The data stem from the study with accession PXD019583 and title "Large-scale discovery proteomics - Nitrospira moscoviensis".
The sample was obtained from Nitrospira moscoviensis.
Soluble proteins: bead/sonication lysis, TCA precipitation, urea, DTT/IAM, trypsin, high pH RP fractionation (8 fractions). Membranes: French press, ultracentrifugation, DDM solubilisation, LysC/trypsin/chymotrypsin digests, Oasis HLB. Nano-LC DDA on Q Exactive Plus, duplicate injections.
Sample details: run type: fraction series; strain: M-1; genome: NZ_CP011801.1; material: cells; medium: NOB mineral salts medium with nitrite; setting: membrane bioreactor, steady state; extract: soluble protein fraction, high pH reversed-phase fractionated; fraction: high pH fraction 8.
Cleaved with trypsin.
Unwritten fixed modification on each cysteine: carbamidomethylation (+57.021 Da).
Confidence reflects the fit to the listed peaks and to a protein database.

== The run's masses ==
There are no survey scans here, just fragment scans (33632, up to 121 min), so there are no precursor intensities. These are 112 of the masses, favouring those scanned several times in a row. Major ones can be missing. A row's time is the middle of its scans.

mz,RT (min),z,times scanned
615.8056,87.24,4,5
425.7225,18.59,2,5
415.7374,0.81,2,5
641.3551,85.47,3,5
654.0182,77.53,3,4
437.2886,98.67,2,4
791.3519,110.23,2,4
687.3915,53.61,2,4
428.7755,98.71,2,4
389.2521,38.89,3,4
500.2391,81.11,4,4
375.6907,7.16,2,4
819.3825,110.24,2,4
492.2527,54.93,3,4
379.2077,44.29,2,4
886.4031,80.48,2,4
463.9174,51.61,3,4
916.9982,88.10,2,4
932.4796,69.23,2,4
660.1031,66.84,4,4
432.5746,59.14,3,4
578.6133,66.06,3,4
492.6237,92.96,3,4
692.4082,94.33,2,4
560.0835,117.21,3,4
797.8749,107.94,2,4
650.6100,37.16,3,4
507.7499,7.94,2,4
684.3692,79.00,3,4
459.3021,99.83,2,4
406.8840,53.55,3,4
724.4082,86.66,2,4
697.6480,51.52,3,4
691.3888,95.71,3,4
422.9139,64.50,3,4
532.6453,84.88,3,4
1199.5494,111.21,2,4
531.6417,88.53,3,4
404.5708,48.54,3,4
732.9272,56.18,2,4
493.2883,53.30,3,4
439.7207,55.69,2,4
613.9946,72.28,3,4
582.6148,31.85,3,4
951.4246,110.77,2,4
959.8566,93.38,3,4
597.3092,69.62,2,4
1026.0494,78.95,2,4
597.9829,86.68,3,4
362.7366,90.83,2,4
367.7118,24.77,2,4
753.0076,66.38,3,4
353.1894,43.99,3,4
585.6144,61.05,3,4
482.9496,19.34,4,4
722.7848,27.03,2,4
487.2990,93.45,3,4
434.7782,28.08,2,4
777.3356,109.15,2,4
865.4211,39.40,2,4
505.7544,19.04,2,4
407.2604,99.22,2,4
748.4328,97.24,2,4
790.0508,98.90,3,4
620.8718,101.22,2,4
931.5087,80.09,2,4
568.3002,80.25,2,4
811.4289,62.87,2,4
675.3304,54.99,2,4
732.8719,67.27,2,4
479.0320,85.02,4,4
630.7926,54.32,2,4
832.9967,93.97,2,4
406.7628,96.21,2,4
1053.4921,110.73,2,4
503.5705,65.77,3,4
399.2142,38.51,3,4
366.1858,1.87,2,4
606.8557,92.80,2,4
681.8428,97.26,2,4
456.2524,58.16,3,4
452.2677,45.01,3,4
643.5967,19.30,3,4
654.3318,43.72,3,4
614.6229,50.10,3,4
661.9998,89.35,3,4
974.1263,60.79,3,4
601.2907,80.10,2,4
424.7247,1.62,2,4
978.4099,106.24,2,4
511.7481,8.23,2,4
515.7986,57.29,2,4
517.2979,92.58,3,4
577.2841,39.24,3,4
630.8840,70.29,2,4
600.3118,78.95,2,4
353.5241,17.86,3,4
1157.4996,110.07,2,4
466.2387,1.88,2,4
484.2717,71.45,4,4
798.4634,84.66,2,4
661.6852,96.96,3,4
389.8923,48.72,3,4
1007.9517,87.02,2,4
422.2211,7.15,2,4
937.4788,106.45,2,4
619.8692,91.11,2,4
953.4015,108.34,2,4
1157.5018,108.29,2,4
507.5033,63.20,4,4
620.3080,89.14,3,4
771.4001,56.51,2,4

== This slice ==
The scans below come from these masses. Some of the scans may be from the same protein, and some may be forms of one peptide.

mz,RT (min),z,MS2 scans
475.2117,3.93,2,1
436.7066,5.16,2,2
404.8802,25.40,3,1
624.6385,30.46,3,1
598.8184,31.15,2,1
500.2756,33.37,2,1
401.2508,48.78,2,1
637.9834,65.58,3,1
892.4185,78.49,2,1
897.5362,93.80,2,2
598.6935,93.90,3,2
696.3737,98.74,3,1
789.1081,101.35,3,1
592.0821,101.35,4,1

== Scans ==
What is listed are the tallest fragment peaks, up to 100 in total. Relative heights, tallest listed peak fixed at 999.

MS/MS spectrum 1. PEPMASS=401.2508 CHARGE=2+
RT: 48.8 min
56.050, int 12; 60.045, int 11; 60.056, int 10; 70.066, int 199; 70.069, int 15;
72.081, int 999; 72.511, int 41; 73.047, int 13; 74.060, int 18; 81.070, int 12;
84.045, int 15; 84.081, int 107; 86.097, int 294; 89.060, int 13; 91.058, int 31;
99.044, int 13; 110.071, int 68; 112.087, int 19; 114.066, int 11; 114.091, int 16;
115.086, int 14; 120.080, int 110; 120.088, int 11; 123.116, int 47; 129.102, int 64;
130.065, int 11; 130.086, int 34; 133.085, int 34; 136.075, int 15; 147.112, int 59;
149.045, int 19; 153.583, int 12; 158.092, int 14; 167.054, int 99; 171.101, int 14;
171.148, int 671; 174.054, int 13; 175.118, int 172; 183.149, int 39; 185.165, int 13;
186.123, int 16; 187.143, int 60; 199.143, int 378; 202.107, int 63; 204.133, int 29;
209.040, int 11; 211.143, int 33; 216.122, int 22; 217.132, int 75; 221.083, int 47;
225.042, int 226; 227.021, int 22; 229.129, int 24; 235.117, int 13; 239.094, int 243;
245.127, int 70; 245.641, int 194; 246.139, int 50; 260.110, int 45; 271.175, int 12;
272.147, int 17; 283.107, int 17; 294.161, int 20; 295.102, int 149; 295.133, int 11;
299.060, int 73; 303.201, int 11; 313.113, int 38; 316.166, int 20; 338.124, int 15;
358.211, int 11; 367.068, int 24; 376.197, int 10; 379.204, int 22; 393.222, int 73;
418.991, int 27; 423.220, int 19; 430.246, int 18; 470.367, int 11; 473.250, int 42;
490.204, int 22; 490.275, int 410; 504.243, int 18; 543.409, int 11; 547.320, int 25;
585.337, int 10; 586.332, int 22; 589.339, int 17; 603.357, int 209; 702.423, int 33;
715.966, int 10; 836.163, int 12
Ions assigned: 175.118 = y1+ +R; 393.222 = y3+ +FA; 490.275 = y4+ +P; 245.641 = y4++; 603.357 = y5+ +L; 702.423 = y6+ +V; 199.143 = b2+ +VV; 158.092 = y1-NH3+; 229.129 = y2-NH3+; 376.197 = y3-NH3+; 473.250 = y4-NH3+; 586.332 = y5-NH3+; 171.148 = a2+; 183.149 = int. LP-CO; 211.143 = int. LP; 217.132 = int. PF-CO; 245.127 = int. PF; 316.166 = int. PFA; 358.211 = int. LPF; 70.066 = imm. P; 72.081 = imm. V; 86.097 = imm. L/I; 112.087 = imm. R-NH3; 120.080 = imm. F
Match: VVLPFAR
Match probability: 0.99

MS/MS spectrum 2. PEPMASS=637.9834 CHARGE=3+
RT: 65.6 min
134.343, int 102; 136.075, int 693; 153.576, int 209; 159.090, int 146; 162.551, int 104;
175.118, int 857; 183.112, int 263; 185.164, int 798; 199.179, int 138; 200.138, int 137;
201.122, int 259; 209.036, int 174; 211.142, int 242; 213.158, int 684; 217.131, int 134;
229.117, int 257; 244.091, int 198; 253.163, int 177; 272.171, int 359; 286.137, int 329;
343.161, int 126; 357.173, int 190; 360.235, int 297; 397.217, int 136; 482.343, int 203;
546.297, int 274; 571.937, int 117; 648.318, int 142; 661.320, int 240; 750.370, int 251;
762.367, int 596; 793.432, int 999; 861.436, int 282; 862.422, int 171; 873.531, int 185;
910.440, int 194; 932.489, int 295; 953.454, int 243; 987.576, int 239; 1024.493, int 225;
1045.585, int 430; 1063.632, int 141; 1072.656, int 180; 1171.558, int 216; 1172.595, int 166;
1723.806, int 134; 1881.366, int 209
Ions assigned: 360.235 = y3+ +GRK; 546.297 = y5+ +AD; 661.320 = y6+ +D; 762.367 = y7+ +T; 861.436 = y8+ +V; 1024.493 = y9+ +Y; 1171.558 = y10+ +F; 229.117 = b2+ +LD; 357.173 = b3+ +Q; 201.122 = a2+; 244.091 = int. ADG; 286.137 = int. VAD; 343.161 = int. DQV; 136.075 = imm. Y
Match: LDQVADVFYVTDADGRK
Match probability: 0.99

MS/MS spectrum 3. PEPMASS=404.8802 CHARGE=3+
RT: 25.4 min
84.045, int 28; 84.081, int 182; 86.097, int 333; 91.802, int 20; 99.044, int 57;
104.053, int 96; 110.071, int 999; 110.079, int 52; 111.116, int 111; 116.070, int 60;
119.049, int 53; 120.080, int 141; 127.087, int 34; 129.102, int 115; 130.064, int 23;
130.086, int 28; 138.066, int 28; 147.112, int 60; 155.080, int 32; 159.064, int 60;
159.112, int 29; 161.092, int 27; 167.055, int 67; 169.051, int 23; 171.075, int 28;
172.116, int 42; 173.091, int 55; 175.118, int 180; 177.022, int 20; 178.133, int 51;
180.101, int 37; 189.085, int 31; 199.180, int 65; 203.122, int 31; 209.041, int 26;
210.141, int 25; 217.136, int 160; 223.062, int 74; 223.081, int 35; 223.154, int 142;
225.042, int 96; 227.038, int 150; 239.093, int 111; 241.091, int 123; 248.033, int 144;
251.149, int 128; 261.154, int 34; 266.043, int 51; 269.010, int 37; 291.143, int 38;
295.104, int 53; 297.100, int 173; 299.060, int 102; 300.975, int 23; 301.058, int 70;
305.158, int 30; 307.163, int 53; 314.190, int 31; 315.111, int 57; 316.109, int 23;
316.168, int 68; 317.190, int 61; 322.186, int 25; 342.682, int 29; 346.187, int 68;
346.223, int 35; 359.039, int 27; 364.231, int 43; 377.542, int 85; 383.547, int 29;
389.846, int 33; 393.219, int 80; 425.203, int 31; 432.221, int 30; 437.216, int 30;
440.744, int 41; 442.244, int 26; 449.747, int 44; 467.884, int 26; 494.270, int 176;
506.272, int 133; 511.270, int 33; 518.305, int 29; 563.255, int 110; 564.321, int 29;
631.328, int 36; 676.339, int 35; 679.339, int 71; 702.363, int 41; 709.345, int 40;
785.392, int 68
Ions assigned: 175.118 = y1+ +R; 322.186 = y2+ +F; 393.219 = y3+ +A; 494.270 = y4+ +T; 631.328 = y5+ +H; 316.168 = y5++; 702.363 = y6+ +A; 425.203 = y7++ +M(+15.99); 251.149 = b2+ +HL; 364.231 = b3+ +L; 511.270 = b4+ +M(+15.99); 305.158 = y2-NH3+; 307.163 = y5-H2O++; 342.682 = y6-H2O++; 346.223 = b3-H2O+; 518.305 = b5-CH4SO+; 223.154 = a2+; 383.547 = p-CH4SO+++; 155.080 = int. TA-H2O; 173.091 = int. TA; 86.097 = imm. L/I; 104.053 = imm. M; 110.071 = imm. H; 120.080 = imm. F
Match: HLLM(+15.99)AHTAFR
Match probability: 0.99

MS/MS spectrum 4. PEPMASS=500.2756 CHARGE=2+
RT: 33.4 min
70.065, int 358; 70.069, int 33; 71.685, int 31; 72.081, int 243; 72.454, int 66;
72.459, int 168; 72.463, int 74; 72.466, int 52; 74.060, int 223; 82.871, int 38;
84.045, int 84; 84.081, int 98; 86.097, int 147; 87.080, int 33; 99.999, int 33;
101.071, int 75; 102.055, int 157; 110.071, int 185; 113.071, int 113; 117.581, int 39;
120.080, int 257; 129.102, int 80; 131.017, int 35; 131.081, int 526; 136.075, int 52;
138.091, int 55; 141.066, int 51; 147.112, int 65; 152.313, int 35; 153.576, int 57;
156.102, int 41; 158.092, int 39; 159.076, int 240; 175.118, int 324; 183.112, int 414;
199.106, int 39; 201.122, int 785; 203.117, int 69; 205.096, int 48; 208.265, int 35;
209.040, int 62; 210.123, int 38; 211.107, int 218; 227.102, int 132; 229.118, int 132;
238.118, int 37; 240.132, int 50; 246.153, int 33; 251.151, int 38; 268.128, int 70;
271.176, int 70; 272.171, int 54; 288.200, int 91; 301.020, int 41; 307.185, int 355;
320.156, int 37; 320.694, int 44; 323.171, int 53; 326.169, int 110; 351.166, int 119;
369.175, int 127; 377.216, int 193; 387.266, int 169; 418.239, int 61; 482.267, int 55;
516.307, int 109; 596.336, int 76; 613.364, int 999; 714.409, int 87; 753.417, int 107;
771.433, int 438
Ions assigned: 175.118 = y1+ +R; 288.200 = y2+ +L; 387.266 = y3+ +V; 516.307 = y4+ +E; 613.364 = y5+ +P; 307.185 = y5++; 714.409 = y6+ +T; 771.433 = y7+ +G; 229.118 = b2+ +EV; 158.092 = y1-NH3+; 271.176 = y2-NH3+; 596.336 = y5-NH3+; 753.417 = y7-H2O+; 377.216 = y7-H2O++; 211.107 = b2-H2O+; 268.128 = b3-H2O+; 369.175 = b4-H2O+; 102.055 = a1+; 201.122 = a2+; 131.081 = int. GT-CO; 141.066 = int. GT-H2O; 159.076 = int. GT; 199.106 = int. TP; 227.102 = int. PE; 326.169 = int. PEV; 70.065 = imm. P; 72.081 = imm. V; 74.060 = imm. T; 84.045 = imm. E-H2O; 86.097 = imm. L/I
Match: EVGTPEVLR
Match probability: 0.99

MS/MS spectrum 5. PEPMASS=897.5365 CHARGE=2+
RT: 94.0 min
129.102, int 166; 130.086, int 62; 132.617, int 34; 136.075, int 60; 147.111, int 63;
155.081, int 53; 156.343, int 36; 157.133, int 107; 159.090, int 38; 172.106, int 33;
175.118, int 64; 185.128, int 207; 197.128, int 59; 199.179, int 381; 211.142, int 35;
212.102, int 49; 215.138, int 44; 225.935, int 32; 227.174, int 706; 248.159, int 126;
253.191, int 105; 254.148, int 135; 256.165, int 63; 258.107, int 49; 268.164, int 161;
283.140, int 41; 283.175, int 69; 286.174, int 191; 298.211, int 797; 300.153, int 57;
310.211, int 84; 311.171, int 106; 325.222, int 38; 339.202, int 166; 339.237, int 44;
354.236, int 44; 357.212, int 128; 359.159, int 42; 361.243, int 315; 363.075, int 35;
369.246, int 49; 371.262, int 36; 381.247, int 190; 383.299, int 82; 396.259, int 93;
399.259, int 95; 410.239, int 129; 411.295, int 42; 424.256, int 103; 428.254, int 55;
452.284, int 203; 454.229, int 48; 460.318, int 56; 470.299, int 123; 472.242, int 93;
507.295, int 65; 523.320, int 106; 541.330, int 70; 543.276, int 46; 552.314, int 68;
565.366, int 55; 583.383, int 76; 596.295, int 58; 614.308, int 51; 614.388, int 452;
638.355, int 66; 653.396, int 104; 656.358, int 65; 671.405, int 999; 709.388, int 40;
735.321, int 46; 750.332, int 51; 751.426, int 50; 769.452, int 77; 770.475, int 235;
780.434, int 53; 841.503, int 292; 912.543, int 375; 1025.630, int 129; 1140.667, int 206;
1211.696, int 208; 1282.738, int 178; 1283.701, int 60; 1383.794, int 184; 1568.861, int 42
Ions assigned: 147.111 = y1+ +K; 248.159 = y2+ +T; 361.243 = y3+ +L; 460.318 = y4+ +V; 614.388 = y6+ +PG; 671.405 = y7+ +G; 770.475 = y8+ +V; 841.503 = y9+ +A; 912.543 = y10+ +A; 1025.630 = y11+ +I; 1140.667 = y12+ +D; 1211.696 = y13+ +A; 1282.738 = y14+ +A; 1383.794 = y15+ +T; 227.174 = b2+ +LL; 298.211 = b3+ +A; 411.295 = b4+ +L; 583.383 = b6+ +TA; 769.452 = b8+ +AD; 129.102 = y1-H2O+; 130.086 = y1-NH3+; 653.396 = y7-H2O+; 565.366 = b6-H2O+; 751.426 = b8-H2O+; 199.179 = a2+; 383.299 = a4+; 155.081 = int. GP; 157.133 = int. LA-CO; 185.128 = int. LA; 197.128 = int. LT-H2O; 212.102 = int. GPG; 215.138 = int. LT; 254.148 = int. VGP; 256.165 = int. IAA; 258.107 = int. AAD; 268.164 = int. ALT-H2O; 286.174 = int. ALT; 300.153 = int. ADI; 311.171 = int. VGPG; 357.212 = int. ALTA; 399.259 = int. LALT
Match: LLALTAADIAAVGPGVLTK
Match probability: 0.99

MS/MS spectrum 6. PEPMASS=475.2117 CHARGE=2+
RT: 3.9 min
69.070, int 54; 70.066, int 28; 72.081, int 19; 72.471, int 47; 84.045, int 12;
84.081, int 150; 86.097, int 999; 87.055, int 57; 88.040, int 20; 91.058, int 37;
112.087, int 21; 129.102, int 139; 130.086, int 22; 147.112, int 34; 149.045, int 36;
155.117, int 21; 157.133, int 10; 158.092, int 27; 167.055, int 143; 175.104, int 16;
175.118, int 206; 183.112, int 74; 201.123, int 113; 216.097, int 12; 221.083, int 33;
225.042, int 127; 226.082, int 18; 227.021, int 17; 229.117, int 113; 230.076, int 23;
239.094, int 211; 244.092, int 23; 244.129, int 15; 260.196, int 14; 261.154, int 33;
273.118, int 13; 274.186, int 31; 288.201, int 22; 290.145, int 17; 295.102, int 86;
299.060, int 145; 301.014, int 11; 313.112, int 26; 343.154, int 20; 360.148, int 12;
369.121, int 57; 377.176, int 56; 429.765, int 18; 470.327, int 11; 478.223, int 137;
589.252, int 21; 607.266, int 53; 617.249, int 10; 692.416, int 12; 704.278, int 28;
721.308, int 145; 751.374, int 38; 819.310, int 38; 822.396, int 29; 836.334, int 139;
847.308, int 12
Ions assigned: 175.118 = y1+ +R; 290.145 = y2+ +D; 377.176 = y3+ +S; 478.223 = y4+ +T; 607.266 = y5+ +E; 721.308 = y6+ +N; 836.334 = y7+ +D; 229.117 = b2+ +ID; 158.092 = y1-NH3+; 273.118 = y2-NH3+; 360.148 = y3-NH3+; 589.252 = y5-H2O+; 704.278 = y6-NH3+; 819.310 = y7-NH3+; 201.123 = a2+; 216.097 = int. NE-CO; 226.082 = int. NE-H2O; 230.076 = int. DN; 244.092 = int. NE; 84.045 = imm. E-H2O; 86.097 = imm. L/I; 87.055 = imm. N; 88.040 = imm. D; 112.087 = imm. R-NH3
Match: IDNETSDR
Match probability: 0.99

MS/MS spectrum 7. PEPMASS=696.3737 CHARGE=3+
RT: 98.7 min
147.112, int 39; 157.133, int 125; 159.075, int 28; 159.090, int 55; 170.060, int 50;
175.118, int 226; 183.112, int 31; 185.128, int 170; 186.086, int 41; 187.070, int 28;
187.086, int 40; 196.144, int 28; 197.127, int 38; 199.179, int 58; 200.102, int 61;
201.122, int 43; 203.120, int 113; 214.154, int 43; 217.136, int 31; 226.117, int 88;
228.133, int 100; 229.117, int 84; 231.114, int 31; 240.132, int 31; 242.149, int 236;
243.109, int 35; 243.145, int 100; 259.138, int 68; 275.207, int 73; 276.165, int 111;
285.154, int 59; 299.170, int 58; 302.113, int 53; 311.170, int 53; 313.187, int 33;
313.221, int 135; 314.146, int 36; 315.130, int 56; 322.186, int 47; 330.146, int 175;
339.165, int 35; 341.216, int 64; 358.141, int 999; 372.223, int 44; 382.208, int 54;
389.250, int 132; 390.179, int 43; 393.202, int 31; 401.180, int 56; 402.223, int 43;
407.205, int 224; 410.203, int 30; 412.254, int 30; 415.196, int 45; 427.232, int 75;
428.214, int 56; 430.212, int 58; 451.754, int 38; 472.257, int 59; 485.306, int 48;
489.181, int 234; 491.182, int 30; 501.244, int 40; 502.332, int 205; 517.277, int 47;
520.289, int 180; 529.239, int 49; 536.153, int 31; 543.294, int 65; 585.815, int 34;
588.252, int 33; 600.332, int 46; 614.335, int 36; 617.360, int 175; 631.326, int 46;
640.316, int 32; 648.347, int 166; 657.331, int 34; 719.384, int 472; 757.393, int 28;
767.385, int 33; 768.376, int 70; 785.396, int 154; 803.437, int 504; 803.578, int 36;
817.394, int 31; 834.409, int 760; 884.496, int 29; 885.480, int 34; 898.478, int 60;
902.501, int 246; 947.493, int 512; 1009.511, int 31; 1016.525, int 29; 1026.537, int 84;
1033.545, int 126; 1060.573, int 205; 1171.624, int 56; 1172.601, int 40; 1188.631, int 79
Ions assigned: 175.118 = y1+ +R; 276.165 = y2+ +T; 407.205 = y3+ +M; 520.289 = y4+ +I; 648.347 = y5+ +Q; 719.384 = y6+ +A; 834.409 = y7+ +D; 947.493 = y8+ +L; 1060.573 = y9+ +I; 1188.631 = y10+ +Q; 185.128 = b2+ +LA; 242.149 = b3+ +G; 341.216 = b4+ +V; 472.257 = b5+ +M; 543.294 = b6+ +A; 614.335 = b7+ +A; 785.396 = b9+ +NG; 898.478 = b10+ +L; 1026.537 = b11+ +Q; 259.138 = y2-NH3+; 390.179 = y3-NH3+; 631.326 = y5-NH3+; 585.815 = y10-H2O++; 767.385 = b9-H2O+; 1009.511 = b11-NH3+; 157.133 = a2+; 214.154 = a3+; 313.221 = a4+; 159.075 = int. DA-CO; 186.086 = int. AN; 187.070 = int. DA; 200.102 = int. AQ; 201.122 = int. LD-CO; 203.120 = int. VM-CO; 228.133 = int. AGV; 229.117 = int. LD; 231.114 = int. VM; 243.109 = int. ANG; 285.154 = int. NGL; 299.170 = int. GLQ; 313.187 = int. AQI; 314.146 = int. AANG; 315.130 = int. DAQ; 412.254 = int. GLQI; 428.214 = int. LDAQ
Match: LAGVMAANGLQILDAQIMTR at M+1
Match probability: 0.99

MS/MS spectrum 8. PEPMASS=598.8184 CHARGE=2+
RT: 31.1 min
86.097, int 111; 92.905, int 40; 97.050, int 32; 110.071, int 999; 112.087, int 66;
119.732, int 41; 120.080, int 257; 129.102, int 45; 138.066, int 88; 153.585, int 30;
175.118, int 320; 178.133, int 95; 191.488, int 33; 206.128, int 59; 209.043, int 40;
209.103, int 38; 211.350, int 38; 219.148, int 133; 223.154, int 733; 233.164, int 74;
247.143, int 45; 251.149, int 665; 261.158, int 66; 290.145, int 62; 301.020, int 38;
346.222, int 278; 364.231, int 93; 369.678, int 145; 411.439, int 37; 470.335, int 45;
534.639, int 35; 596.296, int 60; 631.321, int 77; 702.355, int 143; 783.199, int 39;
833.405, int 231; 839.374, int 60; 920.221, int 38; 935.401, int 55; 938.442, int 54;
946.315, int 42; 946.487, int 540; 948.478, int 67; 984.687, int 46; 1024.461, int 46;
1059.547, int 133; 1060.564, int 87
Relative to scan 3, this peptide measures about 16.00 Da lighter. Shared peaks include that scan's b2+, b3+, y1+, y5+ and y6+.
Ions assigned: 175.118 = y1+ +R; 631.321 = y5+; 702.355 = y6+ +A; 833.405 = y7+ +M; 946.487 = y8+ +L; 251.149 = b2+ +HL; 364.231 = b3+ +L; 346.222 = b3-H2O+; 223.154 = a2+; 209.103 = int. AH; 86.097 = imm. L/I; 110.071 = imm. H; 112.087 = imm. R-NH3; 120.080 = imm. F
Match: HLLMAHTAFR
Match probability: 0.99

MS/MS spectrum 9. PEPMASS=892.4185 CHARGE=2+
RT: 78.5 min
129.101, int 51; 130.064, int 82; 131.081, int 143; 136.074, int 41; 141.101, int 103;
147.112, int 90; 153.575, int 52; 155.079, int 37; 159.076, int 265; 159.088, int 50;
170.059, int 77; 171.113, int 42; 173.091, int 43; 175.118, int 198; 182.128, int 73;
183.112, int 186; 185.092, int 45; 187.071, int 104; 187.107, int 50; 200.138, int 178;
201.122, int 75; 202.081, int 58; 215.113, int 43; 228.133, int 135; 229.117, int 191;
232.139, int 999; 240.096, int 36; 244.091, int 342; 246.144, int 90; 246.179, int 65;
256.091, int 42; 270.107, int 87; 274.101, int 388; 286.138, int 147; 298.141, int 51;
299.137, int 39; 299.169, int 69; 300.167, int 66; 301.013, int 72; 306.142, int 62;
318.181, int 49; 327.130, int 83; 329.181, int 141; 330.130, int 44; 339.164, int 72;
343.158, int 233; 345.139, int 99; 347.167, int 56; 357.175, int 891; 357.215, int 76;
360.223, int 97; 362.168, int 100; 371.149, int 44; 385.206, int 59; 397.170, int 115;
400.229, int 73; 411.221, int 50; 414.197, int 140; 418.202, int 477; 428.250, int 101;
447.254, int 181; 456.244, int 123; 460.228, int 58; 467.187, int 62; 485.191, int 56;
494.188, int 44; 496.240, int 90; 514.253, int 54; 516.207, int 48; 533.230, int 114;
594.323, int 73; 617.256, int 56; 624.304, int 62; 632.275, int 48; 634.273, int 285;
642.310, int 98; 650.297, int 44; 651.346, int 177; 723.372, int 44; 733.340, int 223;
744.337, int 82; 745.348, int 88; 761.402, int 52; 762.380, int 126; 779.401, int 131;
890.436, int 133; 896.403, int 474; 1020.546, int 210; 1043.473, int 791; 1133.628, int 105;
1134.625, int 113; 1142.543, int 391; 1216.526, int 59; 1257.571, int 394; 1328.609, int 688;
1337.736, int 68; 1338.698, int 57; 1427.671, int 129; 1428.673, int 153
Relative to scan 2, this peptide measures about 128.11 Da lighter. The peaks in common include that scan's b2+ and b3+. Shifted by that mass: that scan's y5+ to 418.202 (y4+ here), y7+ to 634.273 (y6+ here), y8+ to 733.340 (y7+ here), y9+ to 896.403 (y8+ here), y10+ to 1043.473 (y9+ here).
Ions assigned: 175.118 = y1+ +R; 232.139 = y2+ +G; 347.167 = y3+ +D; 418.202 = y4+ +A; 533.230 = y5+ +D; 634.273 = y6+ +T; 733.340 = y7+ +V; 896.403 = y8+ +Y; 1043.473 = y9+ +F; 1142.543 = y10+ +V; 1257.571 = y11+ +D; 1328.609 = y12+ +A; 1427.671 = y13+ +V; 229.117 = b2+ +LD; 357.175 = b3+ +Q; 456.244 = b4+ +V; 642.310 = b6+ +AD; 215.113 = y2-NH3+; 516.207 = y5-NH3+; 617.256 = y6-NH3+; 339.164 = b3-H2O+; 201.122 = a2+; 329.181 = a3+; 428.250 = a4+; 171.113 = int. VA; 187.071 = int. AD; 200.138 = int. QV-CO; 228.133 = int. QV; 244.091 = int. DQ; 286.138 = int. VAD; 299.169 = int. QVA; 343.158 = int. DQV; 362.168 = int. DVF; 385.206 = int. VADV; 414.197 = int. DQVA; 136.074 = imm. Y; 1428.673 = y13+ iso1
Match: LDQVADVFYVTDADGR
Match probability: 0.90
Likely co-fragmented peptide: SADATGFLLQQGFSNVK [z=2] - 147.112 = y1+; 159.076 = b2+; 246.179 = y2+; 274.101 = b3+; 345.139 = b4+; 360.223 = y3+; 447.254 = y4+; 594.323 = y5+; 651.346 = y6+; 779.401 = y7+; 1020.546 = y9+; 1133.628 = y10+

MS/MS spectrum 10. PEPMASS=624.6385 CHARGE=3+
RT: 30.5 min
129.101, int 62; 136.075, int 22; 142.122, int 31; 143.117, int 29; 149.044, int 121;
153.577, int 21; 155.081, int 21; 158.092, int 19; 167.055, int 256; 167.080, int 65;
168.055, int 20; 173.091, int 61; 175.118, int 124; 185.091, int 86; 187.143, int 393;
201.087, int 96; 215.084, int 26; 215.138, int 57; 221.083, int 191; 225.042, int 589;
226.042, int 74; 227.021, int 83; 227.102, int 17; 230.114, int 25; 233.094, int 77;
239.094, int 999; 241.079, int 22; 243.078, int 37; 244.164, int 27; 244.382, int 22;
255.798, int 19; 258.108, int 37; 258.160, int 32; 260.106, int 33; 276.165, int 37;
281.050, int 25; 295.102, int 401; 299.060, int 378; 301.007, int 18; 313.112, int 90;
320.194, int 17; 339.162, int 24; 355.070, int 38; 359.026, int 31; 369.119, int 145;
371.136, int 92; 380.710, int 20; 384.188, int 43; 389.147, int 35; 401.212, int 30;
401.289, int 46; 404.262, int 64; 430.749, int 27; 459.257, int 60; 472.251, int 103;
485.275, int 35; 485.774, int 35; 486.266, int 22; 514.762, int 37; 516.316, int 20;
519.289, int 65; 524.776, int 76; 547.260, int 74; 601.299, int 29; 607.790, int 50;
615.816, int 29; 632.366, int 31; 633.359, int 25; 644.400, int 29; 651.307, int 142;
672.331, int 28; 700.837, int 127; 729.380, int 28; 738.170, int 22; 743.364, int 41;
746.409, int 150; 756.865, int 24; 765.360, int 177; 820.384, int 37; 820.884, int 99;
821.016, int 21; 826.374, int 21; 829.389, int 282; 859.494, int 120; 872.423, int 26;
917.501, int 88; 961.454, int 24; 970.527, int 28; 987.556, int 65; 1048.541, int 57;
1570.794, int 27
Ions assigned: 175.118 = y1+ +R; 401.212 = y3+ +PE; 472.251 = y4+ +A; 601.299 = y5+ +E; 672.331 = y6+ +A; 743.364 = y7+ +A; 872.423 = y8+ +E; 514.762 = y9++ +R; 607.790 = y11++ +GE; 651.307 = y12++ +S; 765.360 = y14++ +EV; 829.389 = y15++ +Q; 215.138 = b2+ +TI; 700.837 = b13++; 158.092 = y1-NH3+; 384.188 = y3-NH3+; 820.384 = y15-H2O++; 820.884 = y15-NH3++; 187.143 = a2+
Match: TIQEVSGEREAAEAPER
Match probability: 0.99

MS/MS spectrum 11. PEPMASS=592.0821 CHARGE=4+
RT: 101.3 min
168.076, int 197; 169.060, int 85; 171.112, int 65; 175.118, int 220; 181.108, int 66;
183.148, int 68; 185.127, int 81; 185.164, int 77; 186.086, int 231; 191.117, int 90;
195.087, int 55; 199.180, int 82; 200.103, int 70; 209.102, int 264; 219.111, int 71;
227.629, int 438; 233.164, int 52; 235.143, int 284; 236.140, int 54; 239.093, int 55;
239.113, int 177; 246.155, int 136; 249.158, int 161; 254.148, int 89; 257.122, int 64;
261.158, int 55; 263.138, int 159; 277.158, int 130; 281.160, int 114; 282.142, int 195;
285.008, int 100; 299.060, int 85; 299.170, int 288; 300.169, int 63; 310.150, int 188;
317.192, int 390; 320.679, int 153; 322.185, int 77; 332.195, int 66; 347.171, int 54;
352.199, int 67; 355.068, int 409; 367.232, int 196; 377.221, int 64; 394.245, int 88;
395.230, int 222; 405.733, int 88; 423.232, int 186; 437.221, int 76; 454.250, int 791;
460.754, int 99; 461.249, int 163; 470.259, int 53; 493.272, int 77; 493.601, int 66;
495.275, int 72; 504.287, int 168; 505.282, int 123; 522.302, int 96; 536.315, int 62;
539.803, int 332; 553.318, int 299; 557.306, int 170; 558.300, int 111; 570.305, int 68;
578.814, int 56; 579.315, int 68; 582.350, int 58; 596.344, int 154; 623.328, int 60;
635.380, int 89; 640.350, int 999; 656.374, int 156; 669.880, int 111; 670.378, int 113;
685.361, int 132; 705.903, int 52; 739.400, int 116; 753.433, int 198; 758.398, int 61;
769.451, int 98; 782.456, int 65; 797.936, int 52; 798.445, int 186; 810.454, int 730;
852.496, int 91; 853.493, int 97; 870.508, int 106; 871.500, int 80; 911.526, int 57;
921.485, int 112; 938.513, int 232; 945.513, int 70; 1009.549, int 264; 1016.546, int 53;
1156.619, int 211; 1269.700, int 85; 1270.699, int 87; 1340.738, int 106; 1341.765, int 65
Ions assigned: 175.118 = y1+ +R; 246.155 = y2+ +A; 317.192 = y3+ +A; 454.250 = y4+ +H; 227.629 = y4++; 553.318 = y5+ +V; 640.350 = y6+ +S; 320.679 = y6++; 753.433 = y7+ +L; 377.221 = y7++; 810.454 = y8+ +G; 405.733 = y8++; 938.513 = y9+ +Q; 1009.549 = y10+ +A; 505.282 = y10++; 1156.619 = y11+ +F; 578.814 = y11++; 1269.700 = y12+ +I; 1340.738 = y13+ +A; 739.400 = y14++ +H; 493.272 = y14+++; 186.086 = b2+ +QG; 299.170 = b3+ +L; 300.169 = y3-NH3+; 437.221 = y4-NH3+; 623.328 = y6-NH3+; 921.485 = y9-NH3+; 460.754 = y9-H2O++; 461.249 = y9-NH3++; 570.305 = y11-NH3++; 168.076 = b2-H2O+; 169.060 = b2-NH3+; 281.160 = b3-H2O+; 282.142 = b3-NH3+; 394.245 = b4-H2O+; 395.230 = b4-NH3+; 557.306 = b5-H2O+; 656.374 = b6-H2O+; 769.451 = b7-H2O+; 870.508 = b8-H2O+; 504.287 = b9-H2O++; 539.803 = b10-H2O++; 596.344 = b11-H2O++; 669.880 = b12-H2O++; 670.378 = b12-NH3++; 797.936 = b15-H2O++; 1016.546 = b19-NH3++; 171.112 = int. GL; 181.108 = int. HA-CO; 185.127 = int. AI; 191.117 = int. FA-CO; 200.103 = int. AQ; 209.102 = int. HA; 219.111 = int. FA; 233.164 = int. IF-CO; 235.143 = int. YV-CO; 239.113 = int. TH; 257.122 = int. AQG; 261.158 = int. IF; 263.138 = int. YV; 310.150 = int. THA; 322.185 = int. HAI; 332.195 = int. AIF; 347.171 = int. FAQ; 352.199 = int. ITH; 423.232 = int. ITHA; 579.315 = y11++ iso1; 1270.699 = y12+ iso1
Match: QGLLYVITHAIFAQGLSVHAAR
Match probability: 0.99

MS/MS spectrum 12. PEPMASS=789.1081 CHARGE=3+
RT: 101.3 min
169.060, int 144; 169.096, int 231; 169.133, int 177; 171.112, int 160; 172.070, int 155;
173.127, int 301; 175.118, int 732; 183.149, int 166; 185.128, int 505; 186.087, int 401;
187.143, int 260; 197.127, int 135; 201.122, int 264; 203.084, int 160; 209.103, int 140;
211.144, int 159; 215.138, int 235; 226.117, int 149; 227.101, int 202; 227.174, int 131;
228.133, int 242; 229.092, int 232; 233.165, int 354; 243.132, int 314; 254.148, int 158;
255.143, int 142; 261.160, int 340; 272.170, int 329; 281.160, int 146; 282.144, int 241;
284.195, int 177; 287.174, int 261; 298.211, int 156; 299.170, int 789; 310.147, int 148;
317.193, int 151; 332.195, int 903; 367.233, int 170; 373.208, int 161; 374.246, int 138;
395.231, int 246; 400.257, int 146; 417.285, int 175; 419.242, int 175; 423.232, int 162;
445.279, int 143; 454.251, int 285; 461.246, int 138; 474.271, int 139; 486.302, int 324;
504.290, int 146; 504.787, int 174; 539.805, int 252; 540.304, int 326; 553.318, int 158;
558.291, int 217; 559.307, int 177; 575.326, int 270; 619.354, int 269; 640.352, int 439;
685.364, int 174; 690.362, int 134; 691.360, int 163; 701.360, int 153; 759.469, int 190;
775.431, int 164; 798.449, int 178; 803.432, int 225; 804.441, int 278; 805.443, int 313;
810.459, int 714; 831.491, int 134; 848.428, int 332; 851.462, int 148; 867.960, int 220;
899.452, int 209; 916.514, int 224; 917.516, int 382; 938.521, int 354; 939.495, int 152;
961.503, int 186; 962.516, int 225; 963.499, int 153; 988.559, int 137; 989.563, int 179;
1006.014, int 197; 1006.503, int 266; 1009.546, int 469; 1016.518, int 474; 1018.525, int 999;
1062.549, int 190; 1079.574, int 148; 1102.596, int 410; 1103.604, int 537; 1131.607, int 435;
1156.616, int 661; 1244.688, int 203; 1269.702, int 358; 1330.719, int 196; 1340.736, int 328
Same neutral mass as scan 11, in a different charge state and at about the same time. Shared peaks include that scan's y5+, y6+, y8+, y9+, y10+, y11+, y12+ and y13+.
Ions assigned: 175.118 = y1+ +R; 317.193 = y3+ +AA; 454.251 = y4+ +H; 553.318 = y5+ +V; 640.352 = y6+ +S; 810.459 = y8+ +GL; 938.521 = y9+ +Q; 1009.546 = y10+ +A; 1156.616 = y11+ +F; 1269.702 = y12+ +I; 1340.736 = y13+ +A; 186.087 = b2+ +QG; 299.170 = b3+ +L; 461.246 = y9-NH3++; 169.060 = b2-NH3+; 281.160 = b3-H2O+; 282.144 = b3-NH3+; 395.231 = b4-NH3+; 558.291 = b5-NH3+; 504.290 = b9-H2O++; 1079.574 = b10-NH3+; 539.805 = b10-H2O++; 284.195 = int. GLL; 332.195 = int. AIF; 423.232 = int. ITHA; 504.787 = b9-H2O++ iso1; 540.304 = b10-H2O++ iso1
Match: QGLLYVITHAIFAQGLSVHAAR
Match probability: 0.99

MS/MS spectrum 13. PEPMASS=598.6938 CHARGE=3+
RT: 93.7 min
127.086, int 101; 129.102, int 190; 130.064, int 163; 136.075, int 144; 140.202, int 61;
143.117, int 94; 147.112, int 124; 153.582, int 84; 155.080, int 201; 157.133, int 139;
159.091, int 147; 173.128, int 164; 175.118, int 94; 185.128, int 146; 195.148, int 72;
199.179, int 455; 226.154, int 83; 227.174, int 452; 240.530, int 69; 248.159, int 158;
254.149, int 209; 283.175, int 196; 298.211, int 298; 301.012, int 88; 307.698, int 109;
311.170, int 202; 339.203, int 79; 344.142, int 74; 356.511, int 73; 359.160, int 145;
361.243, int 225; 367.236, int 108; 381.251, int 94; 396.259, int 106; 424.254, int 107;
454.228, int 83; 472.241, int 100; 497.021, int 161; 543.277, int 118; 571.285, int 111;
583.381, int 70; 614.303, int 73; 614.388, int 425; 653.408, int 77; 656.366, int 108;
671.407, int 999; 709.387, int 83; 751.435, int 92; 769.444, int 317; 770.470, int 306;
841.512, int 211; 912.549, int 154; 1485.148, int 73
The same neutral mass as scan 5, at another charge and at about the same time. Recurring here: that scan's y1+, y2+, y3+, y6+, y7+, y8+, y9+ and y10+.
Ions assigned: 147.112 = y1+ +K; 248.159 = y2+ +T; 361.243 = y3+ +L; 614.388 = y6+ +PGV; 307.698 = y6++; 671.407 = y7+ +G; 770.470 = y8+ +V; 841.512 = y9+ +A; 912.549 = y10+ +A; 227.174 = b2+ +LL; 298.211 = b3+ +A; 583.381 = b6+ +LTA; 769.444 = b8+ +AD; 129.102 = y1-H2O+; 751.435 = b8-H2O+; 199.179 = a2+; 127.086 = int. GP-CO; 155.080 = int. GP; 157.133 = int. LA-CO; 185.128 = int. LA; 254.149 = int. VGP; 311.170 = int. VGPG; 367.236 = int. PGVL
Match: LLALTAADIAAVGPGVLTK
Match probability: 0.99

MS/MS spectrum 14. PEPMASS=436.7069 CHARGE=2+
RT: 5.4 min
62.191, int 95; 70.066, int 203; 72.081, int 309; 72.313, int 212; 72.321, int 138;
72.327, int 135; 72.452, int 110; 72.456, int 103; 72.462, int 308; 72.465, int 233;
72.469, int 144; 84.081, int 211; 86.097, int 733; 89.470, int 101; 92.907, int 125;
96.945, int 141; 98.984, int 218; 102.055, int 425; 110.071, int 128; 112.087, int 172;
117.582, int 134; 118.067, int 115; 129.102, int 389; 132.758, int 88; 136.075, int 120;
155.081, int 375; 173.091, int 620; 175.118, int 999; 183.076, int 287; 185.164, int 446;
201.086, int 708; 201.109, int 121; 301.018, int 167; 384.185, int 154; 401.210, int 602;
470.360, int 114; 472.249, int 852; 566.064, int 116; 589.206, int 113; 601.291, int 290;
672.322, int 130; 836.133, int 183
Relative to scan 10, this peptide measures about 999.49 Da lighter. Shared peaks include scan 10's y1+, y3+, y4+, y5+ and y6+.
Ions assigned: 175.118 = y1+ +R; 401.210 = y3+ +PE; 472.249 = y4+ +A; 601.291 = y5+ +E; 672.322 = y6+ +A; 201.086 = b2+ +EA; 384.185 = y3-NH3+; 183.076 = b2-H2O+; 102.055 = a1+; 173.091 = a2+; 70.066 = imm. P; 112.087 = imm. R-NH3
Match: EAAEAPER
Match probability: 0.99

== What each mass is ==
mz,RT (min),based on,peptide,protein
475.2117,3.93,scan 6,IDNETSDR,glnD
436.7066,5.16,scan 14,EAAEAPER,glnD
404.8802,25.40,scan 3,HLLM(+15.99)AHTAFR,glnD
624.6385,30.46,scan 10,TIQEVSGEREAAEAPER,glnD
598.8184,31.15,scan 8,HLLMAHTAFR,glnD
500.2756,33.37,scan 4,EVGTPEVLR,glnD
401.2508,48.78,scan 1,VVLPFAR,glnD
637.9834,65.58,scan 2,LDQVADVFYVTDADGRK,glnD
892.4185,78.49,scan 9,LDQVADVFYVTDADGR,glnD
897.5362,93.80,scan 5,LLALTAADIAAVGPGVLTK,glnD
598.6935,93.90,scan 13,LLALTAADIAAVGPGVLTK,glnD
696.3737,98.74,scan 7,LAGVMAANGLQILDAQIMTR at M+1,glnD
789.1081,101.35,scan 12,QGLLYVITHAIFAQGLSVHAAR,glnD
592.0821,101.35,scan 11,QGLLYVITHAIFAQGLSVHAAR,glnD

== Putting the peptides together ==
- Scans 1, 2, 3, 4, 5, 6, 7, 8, 9, 10, 11, 12, 13 and 14: 11 peptides of Bifunctional uridylyltransferase/uridylyl-removing enzyme (glnD, A0A0K2GAR8). These scans cover residues 543-552, 560-575, 577-595, 608-624, 715-734, 803-810, 822-843 and 848-864 of its 891 residues.